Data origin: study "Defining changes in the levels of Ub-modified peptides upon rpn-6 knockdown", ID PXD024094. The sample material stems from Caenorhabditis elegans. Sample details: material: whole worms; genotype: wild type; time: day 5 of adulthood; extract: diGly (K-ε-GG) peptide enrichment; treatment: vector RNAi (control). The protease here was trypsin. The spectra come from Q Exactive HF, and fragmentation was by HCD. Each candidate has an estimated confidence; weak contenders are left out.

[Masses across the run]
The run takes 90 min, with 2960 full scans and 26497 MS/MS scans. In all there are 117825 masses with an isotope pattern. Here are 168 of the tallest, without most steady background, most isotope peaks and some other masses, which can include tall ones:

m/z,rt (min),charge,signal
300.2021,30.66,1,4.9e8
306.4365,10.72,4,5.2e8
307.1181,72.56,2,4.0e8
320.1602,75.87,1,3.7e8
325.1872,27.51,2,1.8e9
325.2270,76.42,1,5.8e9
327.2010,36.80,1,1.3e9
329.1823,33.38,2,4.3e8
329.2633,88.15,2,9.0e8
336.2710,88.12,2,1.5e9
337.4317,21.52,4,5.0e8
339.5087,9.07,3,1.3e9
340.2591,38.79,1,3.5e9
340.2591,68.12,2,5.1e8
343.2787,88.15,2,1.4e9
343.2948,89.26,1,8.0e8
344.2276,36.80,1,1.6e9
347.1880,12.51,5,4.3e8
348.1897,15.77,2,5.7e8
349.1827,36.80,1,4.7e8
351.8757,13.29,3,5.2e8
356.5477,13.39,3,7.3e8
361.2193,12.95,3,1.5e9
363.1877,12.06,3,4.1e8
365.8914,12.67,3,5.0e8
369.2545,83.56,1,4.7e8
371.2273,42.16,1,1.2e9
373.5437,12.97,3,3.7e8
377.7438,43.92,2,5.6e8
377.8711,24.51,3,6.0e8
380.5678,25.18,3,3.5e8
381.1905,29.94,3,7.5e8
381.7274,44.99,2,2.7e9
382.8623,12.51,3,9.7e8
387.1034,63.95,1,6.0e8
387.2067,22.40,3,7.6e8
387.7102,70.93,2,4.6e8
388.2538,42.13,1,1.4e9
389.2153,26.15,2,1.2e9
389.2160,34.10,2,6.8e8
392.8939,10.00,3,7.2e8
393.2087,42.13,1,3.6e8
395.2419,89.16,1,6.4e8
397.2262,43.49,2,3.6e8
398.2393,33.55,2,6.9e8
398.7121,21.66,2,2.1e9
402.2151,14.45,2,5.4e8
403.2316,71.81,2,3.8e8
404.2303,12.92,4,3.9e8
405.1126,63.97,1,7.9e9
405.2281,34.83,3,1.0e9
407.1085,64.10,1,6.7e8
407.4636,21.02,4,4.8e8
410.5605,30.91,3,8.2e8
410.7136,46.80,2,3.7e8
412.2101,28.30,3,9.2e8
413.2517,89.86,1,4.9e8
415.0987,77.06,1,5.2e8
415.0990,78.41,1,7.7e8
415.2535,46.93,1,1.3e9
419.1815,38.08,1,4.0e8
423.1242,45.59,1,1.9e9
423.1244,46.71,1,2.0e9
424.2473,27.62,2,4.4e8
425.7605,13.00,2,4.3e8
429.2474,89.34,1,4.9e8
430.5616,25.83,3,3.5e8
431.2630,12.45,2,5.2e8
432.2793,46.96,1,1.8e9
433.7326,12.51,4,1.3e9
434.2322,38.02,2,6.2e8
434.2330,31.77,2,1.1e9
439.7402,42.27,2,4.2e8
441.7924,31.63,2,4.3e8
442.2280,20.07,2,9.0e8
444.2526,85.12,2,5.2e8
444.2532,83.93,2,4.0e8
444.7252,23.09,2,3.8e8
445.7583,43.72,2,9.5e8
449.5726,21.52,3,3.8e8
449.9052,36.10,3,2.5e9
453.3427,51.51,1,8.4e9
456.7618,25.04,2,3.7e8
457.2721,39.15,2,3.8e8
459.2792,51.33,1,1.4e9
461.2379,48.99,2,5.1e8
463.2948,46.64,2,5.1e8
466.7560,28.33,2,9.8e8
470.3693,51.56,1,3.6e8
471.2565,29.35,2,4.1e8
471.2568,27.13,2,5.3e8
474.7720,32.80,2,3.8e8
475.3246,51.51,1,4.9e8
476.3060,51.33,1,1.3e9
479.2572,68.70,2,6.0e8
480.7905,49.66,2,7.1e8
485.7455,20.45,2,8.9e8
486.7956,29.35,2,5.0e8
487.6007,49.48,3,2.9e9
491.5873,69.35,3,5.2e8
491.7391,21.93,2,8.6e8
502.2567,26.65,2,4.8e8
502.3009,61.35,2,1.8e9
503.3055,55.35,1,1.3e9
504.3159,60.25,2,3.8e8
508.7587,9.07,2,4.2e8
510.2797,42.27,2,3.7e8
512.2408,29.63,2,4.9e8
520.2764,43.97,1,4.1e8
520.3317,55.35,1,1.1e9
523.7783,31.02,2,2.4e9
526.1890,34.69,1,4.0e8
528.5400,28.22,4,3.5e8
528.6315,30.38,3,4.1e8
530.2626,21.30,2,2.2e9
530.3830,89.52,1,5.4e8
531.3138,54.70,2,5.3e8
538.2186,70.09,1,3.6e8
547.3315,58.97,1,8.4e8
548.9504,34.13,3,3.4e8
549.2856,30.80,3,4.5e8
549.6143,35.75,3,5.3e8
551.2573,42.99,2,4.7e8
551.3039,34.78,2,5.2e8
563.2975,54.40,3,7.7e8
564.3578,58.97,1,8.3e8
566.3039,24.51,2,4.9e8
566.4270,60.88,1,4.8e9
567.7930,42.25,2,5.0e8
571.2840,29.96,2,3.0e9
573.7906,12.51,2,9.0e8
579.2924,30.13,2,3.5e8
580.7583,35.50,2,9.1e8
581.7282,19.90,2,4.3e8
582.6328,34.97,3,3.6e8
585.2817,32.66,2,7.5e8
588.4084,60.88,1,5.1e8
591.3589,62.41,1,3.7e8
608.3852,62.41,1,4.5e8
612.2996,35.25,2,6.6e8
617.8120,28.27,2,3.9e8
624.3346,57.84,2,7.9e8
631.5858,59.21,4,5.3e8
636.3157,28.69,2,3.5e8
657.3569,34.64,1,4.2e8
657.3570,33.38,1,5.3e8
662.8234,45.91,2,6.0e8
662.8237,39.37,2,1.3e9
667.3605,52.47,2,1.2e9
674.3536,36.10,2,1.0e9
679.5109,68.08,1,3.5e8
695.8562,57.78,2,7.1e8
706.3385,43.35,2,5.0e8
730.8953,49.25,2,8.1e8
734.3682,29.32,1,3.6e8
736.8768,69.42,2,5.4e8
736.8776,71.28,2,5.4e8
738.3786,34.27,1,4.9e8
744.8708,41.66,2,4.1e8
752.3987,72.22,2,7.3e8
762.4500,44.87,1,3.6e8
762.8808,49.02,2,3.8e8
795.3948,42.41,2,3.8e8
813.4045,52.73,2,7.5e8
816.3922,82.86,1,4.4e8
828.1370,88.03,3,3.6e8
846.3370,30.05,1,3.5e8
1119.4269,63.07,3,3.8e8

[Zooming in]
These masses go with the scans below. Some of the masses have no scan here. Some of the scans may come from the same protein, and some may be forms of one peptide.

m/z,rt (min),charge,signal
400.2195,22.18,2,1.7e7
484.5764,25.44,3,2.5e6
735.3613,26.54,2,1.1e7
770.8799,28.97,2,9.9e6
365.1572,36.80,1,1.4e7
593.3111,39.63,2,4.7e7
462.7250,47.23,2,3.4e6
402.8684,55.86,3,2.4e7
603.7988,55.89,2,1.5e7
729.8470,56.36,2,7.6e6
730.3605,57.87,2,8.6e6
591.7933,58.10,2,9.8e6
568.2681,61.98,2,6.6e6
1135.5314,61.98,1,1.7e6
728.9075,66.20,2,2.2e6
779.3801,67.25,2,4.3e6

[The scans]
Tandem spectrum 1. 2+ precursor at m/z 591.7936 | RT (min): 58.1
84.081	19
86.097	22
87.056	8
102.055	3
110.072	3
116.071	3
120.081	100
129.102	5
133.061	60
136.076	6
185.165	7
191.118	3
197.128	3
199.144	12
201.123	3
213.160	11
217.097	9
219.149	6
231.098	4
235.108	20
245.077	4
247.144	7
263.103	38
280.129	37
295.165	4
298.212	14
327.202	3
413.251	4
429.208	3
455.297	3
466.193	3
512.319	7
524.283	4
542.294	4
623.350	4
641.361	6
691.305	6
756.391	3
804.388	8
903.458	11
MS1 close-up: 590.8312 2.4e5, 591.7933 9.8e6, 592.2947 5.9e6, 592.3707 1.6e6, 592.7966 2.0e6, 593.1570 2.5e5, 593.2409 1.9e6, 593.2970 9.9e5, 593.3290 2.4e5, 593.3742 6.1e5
Peak identities: {"y1+": 133.061, "y2+": 280.129, "b2+": 263.103, "b5+": 691.305, "b6+": 804.388, "b7+": 903.458, "a2+": 235.108, "int. LV-CO": 185.165, "int. LV": 213.160, "int. VF-CO": 219.149, "int. DE": 245.077, "int. VF": 247.144, "int. GK[GG]L": 413.251, "int. EGK[GG]": 429.208, "int. K[GG]LV": 455.297, "int. GK[GG]LV": 512.319, "int. EGK[GG]L": 542.294, "imm. L/I": 86.097, "imm. N": 87.056, "imm. E": 102.055, "imm. F": 120.081}
Best candidate: FDEGK[GG]LVFN (99%)
Source protein: 32 kDa GBP (lec-2, Q20684)

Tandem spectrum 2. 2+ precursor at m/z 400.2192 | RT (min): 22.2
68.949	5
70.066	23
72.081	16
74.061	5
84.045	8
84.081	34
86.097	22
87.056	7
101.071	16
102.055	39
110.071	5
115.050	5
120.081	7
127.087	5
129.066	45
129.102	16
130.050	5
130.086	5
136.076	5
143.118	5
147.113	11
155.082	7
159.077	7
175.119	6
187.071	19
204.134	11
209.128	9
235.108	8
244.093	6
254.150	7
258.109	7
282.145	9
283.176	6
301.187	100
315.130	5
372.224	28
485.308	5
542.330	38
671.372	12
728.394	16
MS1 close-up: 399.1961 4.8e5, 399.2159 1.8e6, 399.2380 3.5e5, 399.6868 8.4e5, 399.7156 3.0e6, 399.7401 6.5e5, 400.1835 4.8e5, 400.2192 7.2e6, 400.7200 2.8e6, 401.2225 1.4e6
Peak identities: {"y1+": 147.113, "y2+": 204.134, "y3+": 301.187, "y4+": 372.224, "y5+": 485.308, "y6+": 542.330, "y7+": 671.372, "y8+": 728.394, "b2+": 129.066, "b3+": 258.109, "b4+": 315.130, "y1-H2O+": 129.102, "y1-NH3+": 130.086, "y3-H2O+": 283.176, "a2+": 101.071, "int. PG-CO": 127.087, "int. PG": 155.082, "int. GE-CO": 159.077, "int. GE": 187.071, "int. GEG": 244.093, "imm. P": 70.066, "imm. E-H2O": 84.045, "imm. K-NH3": 84.081, "imm. L/I": 86.097, "imm. E": 102.055}
Best candidate: AGEGLAPGK (99%)
Source protein: 32 kDa GBP (lec-2, Q20684)

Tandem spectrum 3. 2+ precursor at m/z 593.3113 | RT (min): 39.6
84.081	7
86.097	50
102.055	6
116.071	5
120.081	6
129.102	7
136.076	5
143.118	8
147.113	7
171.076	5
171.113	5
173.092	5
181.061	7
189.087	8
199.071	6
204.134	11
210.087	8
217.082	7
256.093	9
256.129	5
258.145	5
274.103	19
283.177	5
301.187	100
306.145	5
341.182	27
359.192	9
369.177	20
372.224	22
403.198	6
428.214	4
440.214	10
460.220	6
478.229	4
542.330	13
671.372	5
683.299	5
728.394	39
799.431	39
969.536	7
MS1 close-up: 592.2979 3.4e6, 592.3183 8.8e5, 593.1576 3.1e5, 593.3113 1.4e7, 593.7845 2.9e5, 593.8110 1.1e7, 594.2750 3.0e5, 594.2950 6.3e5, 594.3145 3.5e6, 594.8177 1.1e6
Against scan 2, this peptide measures about 386.18 Da heavier. Shared peaks include scan 2's y1+, y2+, y3+, y4+, y6+, y7+ and y8+.
Peak identities: {"y1+": 147.113, "y2+": 204.134, "y3+": 301.187, "y4+": 372.224, "y6+": 542.330, "y7+": 671.372, "y8+": 728.394, "y9+": 799.431, "y11+": 969.536, "b2+": 217.082, "b3+": 274.103, "y1-H2O+": 129.102, "y3-H2O+": 283.177, "b2-H2O+": 199.071, "b3-H2O+": 256.093, "b4-H2O+": 369.177, "b5-H2O+": 440.214, "b8-H2O+": 683.299, "a1+": 102.055, "a2+": 189.087, "int. GL-CO": 143.118, "int. GL": 171.113, "int. SGL": 258.145, "imm. K-NH3": 84.081, "imm. L/I": 86.097}
Best candidate: ESGLAGEGLAPGK (99%)
Source protein: 32 kDa GBP (lec-2, Q20684)

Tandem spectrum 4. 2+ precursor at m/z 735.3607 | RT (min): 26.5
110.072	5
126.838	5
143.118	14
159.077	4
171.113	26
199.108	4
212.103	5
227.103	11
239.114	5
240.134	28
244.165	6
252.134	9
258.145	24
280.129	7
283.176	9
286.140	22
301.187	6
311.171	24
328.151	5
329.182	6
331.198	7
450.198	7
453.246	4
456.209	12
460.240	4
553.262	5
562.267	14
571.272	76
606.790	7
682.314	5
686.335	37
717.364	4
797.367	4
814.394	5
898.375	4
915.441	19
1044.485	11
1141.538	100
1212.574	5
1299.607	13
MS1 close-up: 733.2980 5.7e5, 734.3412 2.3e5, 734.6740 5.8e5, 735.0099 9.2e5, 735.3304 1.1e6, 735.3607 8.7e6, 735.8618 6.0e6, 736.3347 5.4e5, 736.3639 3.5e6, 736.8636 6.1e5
Peak identities: {"y2+": 244.165, "y3+": 331.198, "y4+": 460.240, "y6+": 686.335, "y7+": 814.394, "y8+": 915.441, "y9+": 1044.485, "y10+": 1141.538, "y10++": 571.272, "y11+": 1212.574, "y11++": 606.790, "y12+": 1299.607, "b2+": 171.113, "b3+": 258.145, "b4+": 329.182, "y7-NH3+": 797.367, "y10-H2O++": 562.267, "b3-H2O+": 240.134, "b4-H2O+": 311.171, "a2+": 143.118, "a4+": 301.187, "int. AS": 159.077, "int. PE-CO": 199.108, "int. PE": 227.103, "int. PET": 328.151, "int. PETQ": 456.209, "int. PETQP": 553.262}
Best candidate: VASAPETQPEESPK (99%)
Source protein: 32 kDa GBP (lec-2, Q20684)

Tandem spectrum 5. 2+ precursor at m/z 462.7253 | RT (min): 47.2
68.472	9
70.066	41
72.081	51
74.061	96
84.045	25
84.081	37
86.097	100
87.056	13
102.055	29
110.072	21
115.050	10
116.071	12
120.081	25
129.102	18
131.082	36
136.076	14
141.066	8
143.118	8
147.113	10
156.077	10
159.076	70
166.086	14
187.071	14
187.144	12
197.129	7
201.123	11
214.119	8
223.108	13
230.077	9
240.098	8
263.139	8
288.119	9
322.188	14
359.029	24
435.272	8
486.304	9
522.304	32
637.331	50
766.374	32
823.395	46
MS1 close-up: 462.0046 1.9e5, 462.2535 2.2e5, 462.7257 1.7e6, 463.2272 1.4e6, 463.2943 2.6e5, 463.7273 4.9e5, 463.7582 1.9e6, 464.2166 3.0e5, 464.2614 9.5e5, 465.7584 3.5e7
Peak identities: {"y1+": 166.086, "y2+": 322.188, "y3+": 435.272, "y4+": 522.304, "y5+": 637.331, "y6+": 766.374, "y7+": 823.395, "b2+": 159.076, "b3+": 288.119, "b2-H2O+": 141.066, "a1+": 74.061, "a2+": 131.082, "int. GE": 187.071, "int. SI": 201.123, "imm. E-H2O": 84.045, "imm. L/I": 86.097, "imm. E": 102.055, "imm. F": 120.081}
Best candidate: TGEDSIRF (99%)
Source protein: 32 kDa GBP (lec-2, Q20684)

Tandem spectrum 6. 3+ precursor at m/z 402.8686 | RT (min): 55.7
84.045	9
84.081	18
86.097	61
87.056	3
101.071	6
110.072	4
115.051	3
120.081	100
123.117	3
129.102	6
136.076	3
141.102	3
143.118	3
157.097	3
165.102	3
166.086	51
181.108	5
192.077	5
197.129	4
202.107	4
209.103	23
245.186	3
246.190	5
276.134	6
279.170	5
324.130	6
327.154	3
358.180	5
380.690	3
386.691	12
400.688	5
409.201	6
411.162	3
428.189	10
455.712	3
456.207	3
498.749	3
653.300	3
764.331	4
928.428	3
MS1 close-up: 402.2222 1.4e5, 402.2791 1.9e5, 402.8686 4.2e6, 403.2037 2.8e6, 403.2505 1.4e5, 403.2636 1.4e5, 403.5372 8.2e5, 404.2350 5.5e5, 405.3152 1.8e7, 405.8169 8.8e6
Peak identities: {"y1+": 166.086, "y2+": 279.170, "b2+": 209.103, "b3+": 324.130, "b4+": 411.162, "b5+": 653.300, "b5++": 327.154, "b6++": 400.688, "b7+": 928.428, "b7-H2O++": 455.712, "b7-NH3++": 456.207, "a2+": 181.108, "int. FQ": 276.134, "imm. Q-NH3": 84.045, "imm. L/I": 86.097, "imm. Q": 101.071, "imm. H": 110.072, "imm. F": 120.081}
Best candidate: AHDSK[GG]FQIF (99%)
Source protein: 32 kDa GBP (lec-2, Q20684)

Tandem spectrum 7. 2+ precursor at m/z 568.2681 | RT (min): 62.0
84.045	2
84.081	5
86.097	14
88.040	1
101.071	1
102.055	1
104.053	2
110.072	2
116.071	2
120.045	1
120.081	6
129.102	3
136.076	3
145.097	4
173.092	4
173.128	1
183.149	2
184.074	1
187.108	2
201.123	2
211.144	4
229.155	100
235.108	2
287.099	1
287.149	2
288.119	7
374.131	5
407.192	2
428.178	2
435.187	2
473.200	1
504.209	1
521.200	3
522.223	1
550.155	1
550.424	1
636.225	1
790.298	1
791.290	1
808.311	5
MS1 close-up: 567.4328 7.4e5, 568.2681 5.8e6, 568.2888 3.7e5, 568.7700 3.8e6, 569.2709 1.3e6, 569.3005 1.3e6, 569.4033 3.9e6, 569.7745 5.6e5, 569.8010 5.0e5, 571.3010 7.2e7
Peak identities: {"y2+": 229.155, "b2+": 173.092, "b3+": 288.119, "b4+": 435.187, "b5+": 522.223, "b8+": 808.311, "y2-H2O+": 211.144, "b5-H2O+": 504.209, "b8-H2O+": 790.298, "b8-NH3+": 791.290, "a2+": 145.097, "a4+": 407.192, "int. FS": 235.108, "int. GND": 287.099, "int. SGND": 374.131, "imm. L/I": 86.097, "imm. D": 88.040, "imm. F": 120.081}
Best candidate: TADFSGNDVPL (99%)
Source protein: 32 kDa GBP (lec-2, Q20684)

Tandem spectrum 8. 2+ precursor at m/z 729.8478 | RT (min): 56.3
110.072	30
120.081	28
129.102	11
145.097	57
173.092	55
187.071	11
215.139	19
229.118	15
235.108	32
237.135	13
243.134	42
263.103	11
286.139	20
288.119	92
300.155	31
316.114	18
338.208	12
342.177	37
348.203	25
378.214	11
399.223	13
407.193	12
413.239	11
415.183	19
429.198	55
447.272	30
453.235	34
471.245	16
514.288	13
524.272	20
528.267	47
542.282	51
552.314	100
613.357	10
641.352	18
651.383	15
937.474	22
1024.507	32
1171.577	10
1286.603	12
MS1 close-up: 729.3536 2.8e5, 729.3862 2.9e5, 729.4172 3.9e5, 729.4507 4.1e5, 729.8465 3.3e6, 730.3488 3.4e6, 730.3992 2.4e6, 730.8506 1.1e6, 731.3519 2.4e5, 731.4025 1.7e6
Against scan 7, the neutral mass is about 323.16 Da heavier. Recurring here: scan 7's b2+ and b3+. Moved by the same mass: scan 7's y2+ to 552.314 (y5+ here).
Peak identities: {"y3+": 342.177, "y5+": 552.314, "y6+": 651.383, "y9+": 937.474, "y10+": 1024.507, "y11+": 1171.577, "y12+": 1286.603, "b2+": 173.092, "b3+": 288.119, "a2+": 145.097, "int. AD": 187.071, "int. FS": 235.108, "int. HV": 237.135, "int. DF": 263.103, "int. PLH": 348.203, "int. VPLH": 447.272, "imm. H": 110.072, "imm. F": 120.081}
Best candidate: TADFSGNDVPLHVS (99%)
Source protein: 32 kDa GBP (lec-2, Q20684)

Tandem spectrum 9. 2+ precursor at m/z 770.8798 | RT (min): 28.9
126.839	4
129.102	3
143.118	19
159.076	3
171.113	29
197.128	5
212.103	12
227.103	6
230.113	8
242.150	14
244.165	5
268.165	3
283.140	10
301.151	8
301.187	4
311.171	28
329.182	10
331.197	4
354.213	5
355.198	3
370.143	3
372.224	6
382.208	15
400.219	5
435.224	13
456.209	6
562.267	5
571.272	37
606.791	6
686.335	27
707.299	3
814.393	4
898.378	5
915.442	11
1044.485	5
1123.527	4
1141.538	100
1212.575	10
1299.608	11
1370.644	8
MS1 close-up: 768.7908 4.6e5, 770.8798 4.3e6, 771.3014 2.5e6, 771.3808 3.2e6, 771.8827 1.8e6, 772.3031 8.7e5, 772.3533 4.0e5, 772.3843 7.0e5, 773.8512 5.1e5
Compared with scan 4, this peptide measures about 71.04 Da heavier. Shared peaks include that scan's y7+, y8+, y9+, y10+, y10++, y11+, y11++ and y12+. Shifted by that mass: scan 4's b2+ to 242.150 (b3+ here), b3+ to 329.182 (b4+ here), b4+ to 400.219 (b5+ here).
Peak identities: {"y2+": 244.165, "y3+": 331.197, "y6+": 686.335, "y7+": 814.393, "y8+": 915.442, "y9+": 1044.485, "y10+": 1141.538, "y10++": 571.272, "y11+": 1212.575, "y11++": 606.791, "y12+": 1299.608, "y13+": 1370.644, "b2+": 171.113, "b3+": 242.150, "b4+": 329.182, "b5+": 400.219, "y1-H2O+": 129.102, "y10-H2O+": 1123.527, "y10-H2O++": 562.267, "b4-H2O+": 311.171, "b5-H2O+": 382.208, "a2+": 143.118, "a4+": 301.187, "a5+": 372.224, "int. AS": 159.076, "int. TQ-H2O": 212.103, "int. PE": 227.103, "int. TQ": 230.113, "int. PETQ": 456.209}
Best candidate: AVASAPETQPEESPK (99%)
Source protein: 32 kDa GBP (lec-2, Q20684)

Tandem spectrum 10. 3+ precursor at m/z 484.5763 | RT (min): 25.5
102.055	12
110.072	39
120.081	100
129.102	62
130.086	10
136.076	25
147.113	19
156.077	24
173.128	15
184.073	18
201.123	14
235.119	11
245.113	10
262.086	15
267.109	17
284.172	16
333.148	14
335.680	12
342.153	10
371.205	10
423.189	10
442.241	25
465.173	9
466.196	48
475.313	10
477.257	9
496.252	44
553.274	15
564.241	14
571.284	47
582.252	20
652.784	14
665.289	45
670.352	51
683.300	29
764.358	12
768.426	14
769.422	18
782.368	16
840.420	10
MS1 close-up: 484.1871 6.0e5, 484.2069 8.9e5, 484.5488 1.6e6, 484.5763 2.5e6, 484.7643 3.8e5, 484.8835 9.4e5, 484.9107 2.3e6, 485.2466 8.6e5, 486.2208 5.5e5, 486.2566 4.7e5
Peak identities: {"y1+": 147.113, "y2+": 284.172, "y3+": 371.205, "y4+": 442.241, "y5+": 571.284, "y6+": 670.352, "y6++": 335.680, "y7+": 769.422, "b2+": 267.109, "b5+": 582.252, "b6+": 683.300, "b6++": 342.153, "b7+": 782.368, "y1-H2O+": 129.102, "y1-NH3+": 130.086, "y5-H2O+": 553.274, "b4-H2O+": 465.173, "b5-H2O+": 564.241, "b6-H2O+": 665.289, "b6-H2O++": 333.148, "b7-H2O+": 764.358, "int. VT-CO": 173.128, "int. VT": 201.123, "imm. E": 102.055, "imm. H": 110.072}
Best candidate: HEESVTVVEASHK (99%)
Source protein: 32 kDa GBP (lec-2, Q20684)

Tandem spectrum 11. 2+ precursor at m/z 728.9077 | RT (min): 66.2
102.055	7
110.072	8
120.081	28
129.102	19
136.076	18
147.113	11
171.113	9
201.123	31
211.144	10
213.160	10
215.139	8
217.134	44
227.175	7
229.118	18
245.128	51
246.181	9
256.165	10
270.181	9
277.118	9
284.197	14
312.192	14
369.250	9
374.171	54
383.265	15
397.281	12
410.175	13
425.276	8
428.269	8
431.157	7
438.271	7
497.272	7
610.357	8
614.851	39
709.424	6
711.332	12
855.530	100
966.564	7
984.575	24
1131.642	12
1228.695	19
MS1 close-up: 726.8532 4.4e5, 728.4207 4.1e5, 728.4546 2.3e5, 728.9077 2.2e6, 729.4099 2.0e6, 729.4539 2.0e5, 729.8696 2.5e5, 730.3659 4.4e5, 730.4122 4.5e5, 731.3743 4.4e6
Peak identities: {"y1+": 147.113, "y2+": 246.181, "y8+": 855.530, "y8++": 428.269, "y9+": 984.575, "y10+": 1131.642, "y11+": 1228.695, "y11++": 614.851, "b2+": 229.118, "y1-H2O+": 129.102, "y9-H2O+": 966.564, "a2+": 201.123, "int. IV": 213.160, "int. TL": 215.139, "int. PF-CO": 217.134, "int. LI": 227.175, "int. PF": 245.128, "int. FE": 277.118, "int. EPF": 374.171, "int. PGQTL": 497.272, "int. PGQTLI": 610.357, "imm. E": 102.055, "imm. F": 120.081}
Best candidate: VEPFEPGQTLIVK (99%)
Source protein: 32 kDa GBP (lec-2, Q20684)

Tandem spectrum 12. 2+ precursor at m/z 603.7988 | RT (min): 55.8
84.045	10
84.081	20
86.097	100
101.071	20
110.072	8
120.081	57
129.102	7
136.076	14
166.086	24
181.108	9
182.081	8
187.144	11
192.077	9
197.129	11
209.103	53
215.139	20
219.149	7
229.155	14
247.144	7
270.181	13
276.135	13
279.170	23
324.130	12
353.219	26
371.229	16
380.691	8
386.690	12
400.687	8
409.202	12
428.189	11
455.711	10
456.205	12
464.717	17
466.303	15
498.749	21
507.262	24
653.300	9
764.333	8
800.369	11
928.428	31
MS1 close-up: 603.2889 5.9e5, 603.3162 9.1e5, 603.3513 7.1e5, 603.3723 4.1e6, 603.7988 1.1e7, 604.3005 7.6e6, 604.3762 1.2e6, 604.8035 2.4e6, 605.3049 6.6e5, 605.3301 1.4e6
The same neutral mass as scan 6, at another charge and at about the same time. Recurring here: scan 6's b2+, b3+, b5+, b6++, b7+, y1+ and y2+.
Peak identities: {"y1+": 166.086, "y2+": 279.170, "b2+": 209.103, "b3+": 324.130, "b5+": 653.300, "b6+": 800.369, "b6++": 400.687, "b7+": 928.428, "b7++": 464.717, "b7-H2O++": 455.711, "b7-NH3++": 456.205, "a2+": 181.108, "int. FQ": 276.135, "imm. Q-NH3": 84.045, "imm. L/I": 86.097, "imm. Q": 101.071, "imm. H": 110.072, "imm. F": 120.081}
Best candidate: AHDSK[GG]FQIF (99%)
Source protein: 32 kDa GBP (lec-2, Q20684)

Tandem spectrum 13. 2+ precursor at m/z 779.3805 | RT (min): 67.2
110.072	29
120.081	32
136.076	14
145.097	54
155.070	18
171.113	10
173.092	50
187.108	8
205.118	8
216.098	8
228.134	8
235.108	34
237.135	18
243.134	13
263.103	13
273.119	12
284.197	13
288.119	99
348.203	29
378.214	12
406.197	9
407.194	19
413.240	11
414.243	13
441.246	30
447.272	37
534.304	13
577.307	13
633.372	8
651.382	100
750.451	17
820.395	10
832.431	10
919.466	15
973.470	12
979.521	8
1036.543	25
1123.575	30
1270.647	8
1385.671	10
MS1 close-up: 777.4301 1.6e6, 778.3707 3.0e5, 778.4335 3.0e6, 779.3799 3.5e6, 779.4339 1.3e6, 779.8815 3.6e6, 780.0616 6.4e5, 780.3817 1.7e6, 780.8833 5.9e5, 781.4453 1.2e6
Against scan 8, the neutral mass is about 99.07 Da heavier. Shared peaks include that scan's b2+ and b3+. Shifted by that mass: scan 8's y3+ to 441.246 (y4+ here), y5+ to 651.382 (y6+ here), y6+ to 750.451 (y7+ here), y9+ to 1036.543 (y10+ here), y10+ to 1123.575 (y11+ here).
Peak identities: {"y2+": 205.118, "y4+": 441.246, "y6+": 651.382, "y7+": 750.451, "y9+": 979.521, "y10+": 1036.543, "y11+": 1123.575, "y12+": 1270.647, "y13+": 1385.671, "b2+": 173.092, "b3+": 288.119, "y2-H2O+": 187.108, "y6-H2O+": 633.372, "a2+": 145.097, "int. FS": 235.108, "int. HV": 237.135, "int. DF": 263.103, "int. PLH": 348.203, "int. VPLH": 447.272, "int. PLHVS": 534.304, "imm. H": 110.072, "imm. F": 120.081}
Best candidate: TADFSGNDVPLHVSV (99%)
Source protein: 32 kDa GBP (lec-2, Q20684)

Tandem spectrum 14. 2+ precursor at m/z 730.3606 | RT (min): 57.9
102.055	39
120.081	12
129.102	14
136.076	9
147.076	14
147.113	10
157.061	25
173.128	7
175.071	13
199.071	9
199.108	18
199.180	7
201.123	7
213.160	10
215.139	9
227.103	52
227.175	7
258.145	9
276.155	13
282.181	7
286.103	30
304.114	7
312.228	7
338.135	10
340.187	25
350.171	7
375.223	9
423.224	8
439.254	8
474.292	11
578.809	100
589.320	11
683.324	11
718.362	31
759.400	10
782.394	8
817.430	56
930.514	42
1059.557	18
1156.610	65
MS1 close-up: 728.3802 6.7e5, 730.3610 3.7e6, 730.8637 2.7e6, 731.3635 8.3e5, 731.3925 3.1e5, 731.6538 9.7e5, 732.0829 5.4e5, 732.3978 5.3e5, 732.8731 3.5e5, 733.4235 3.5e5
Peak identities: {"y1+": 147.113, "y2+": 276.155, "y3+": 375.223, "y4+": 474.292, "y5+": 589.320, "y6+": 718.362, "y7+": 817.430, "y8+": 930.514, "y9+": 1059.557, "y10+": 1156.610, "y10++": 578.809, "b2+": 175.071, "b3+": 304.114, "y1-H2O+": 129.102, "y2-H2O+": 258.145, "b2-H2O+": 157.061, "b3-H2O+": 286.103, "a2+": 147.076, "int. EP-CO": 199.108, "int. IV": 213.160, "int. EP": 227.103, "int. PEI": 340.187, "int. PEIV": 439.254, "int. PEIVED": 683.324, "imm. E": 102.055}
Best candidate: SSEPEIVEDVVEK (99%)
Source protein: 32 kDa GBP (lec-2, Q20684)

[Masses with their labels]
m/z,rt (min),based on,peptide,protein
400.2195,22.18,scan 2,AGEGLAPGK,lec-2
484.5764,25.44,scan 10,HEESVTVVEASHK,lec-2
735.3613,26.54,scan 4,VASAPETQPEESPK,lec-2
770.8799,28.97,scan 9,AVASAPETQPEESPK,lec-2
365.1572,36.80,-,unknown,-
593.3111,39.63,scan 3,ESGLAGEGLAPGK,lec-2
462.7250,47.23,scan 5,TGEDSIRF,lec-2
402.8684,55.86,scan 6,AHDSK[GG]FQIF,lec-2
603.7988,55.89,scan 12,AHDSK[GG]FQIF,lec-2
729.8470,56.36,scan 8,TADFSGNDVPLHVS,lec-2
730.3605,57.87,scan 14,SSEPEIVEDVVEK,lec-2
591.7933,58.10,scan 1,FDEGK[GG]LVFN,lec-2
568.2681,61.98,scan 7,TADFSGNDVPL,lec-2
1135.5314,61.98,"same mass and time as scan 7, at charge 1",TADFSGNDVPL,lec-2
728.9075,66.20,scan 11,VEPFEPGQTLIVK,lec-2
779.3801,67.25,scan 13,TADFSGNDVPLHVSV,lec-2

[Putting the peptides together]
- Scans 1, 2, 3, 4, 5, 6, 7, 8, 9, 10, 11, 12, 13 and 14: 13 peptides of 32 kDa GBP (lec-2, Q20684). These scans cover residues 781-793, 929-941, 946-960, 983-995, 998-1005, 1013-1027, 1029-1037, 1066-1074 and 1118-1130 of its 1245 residues.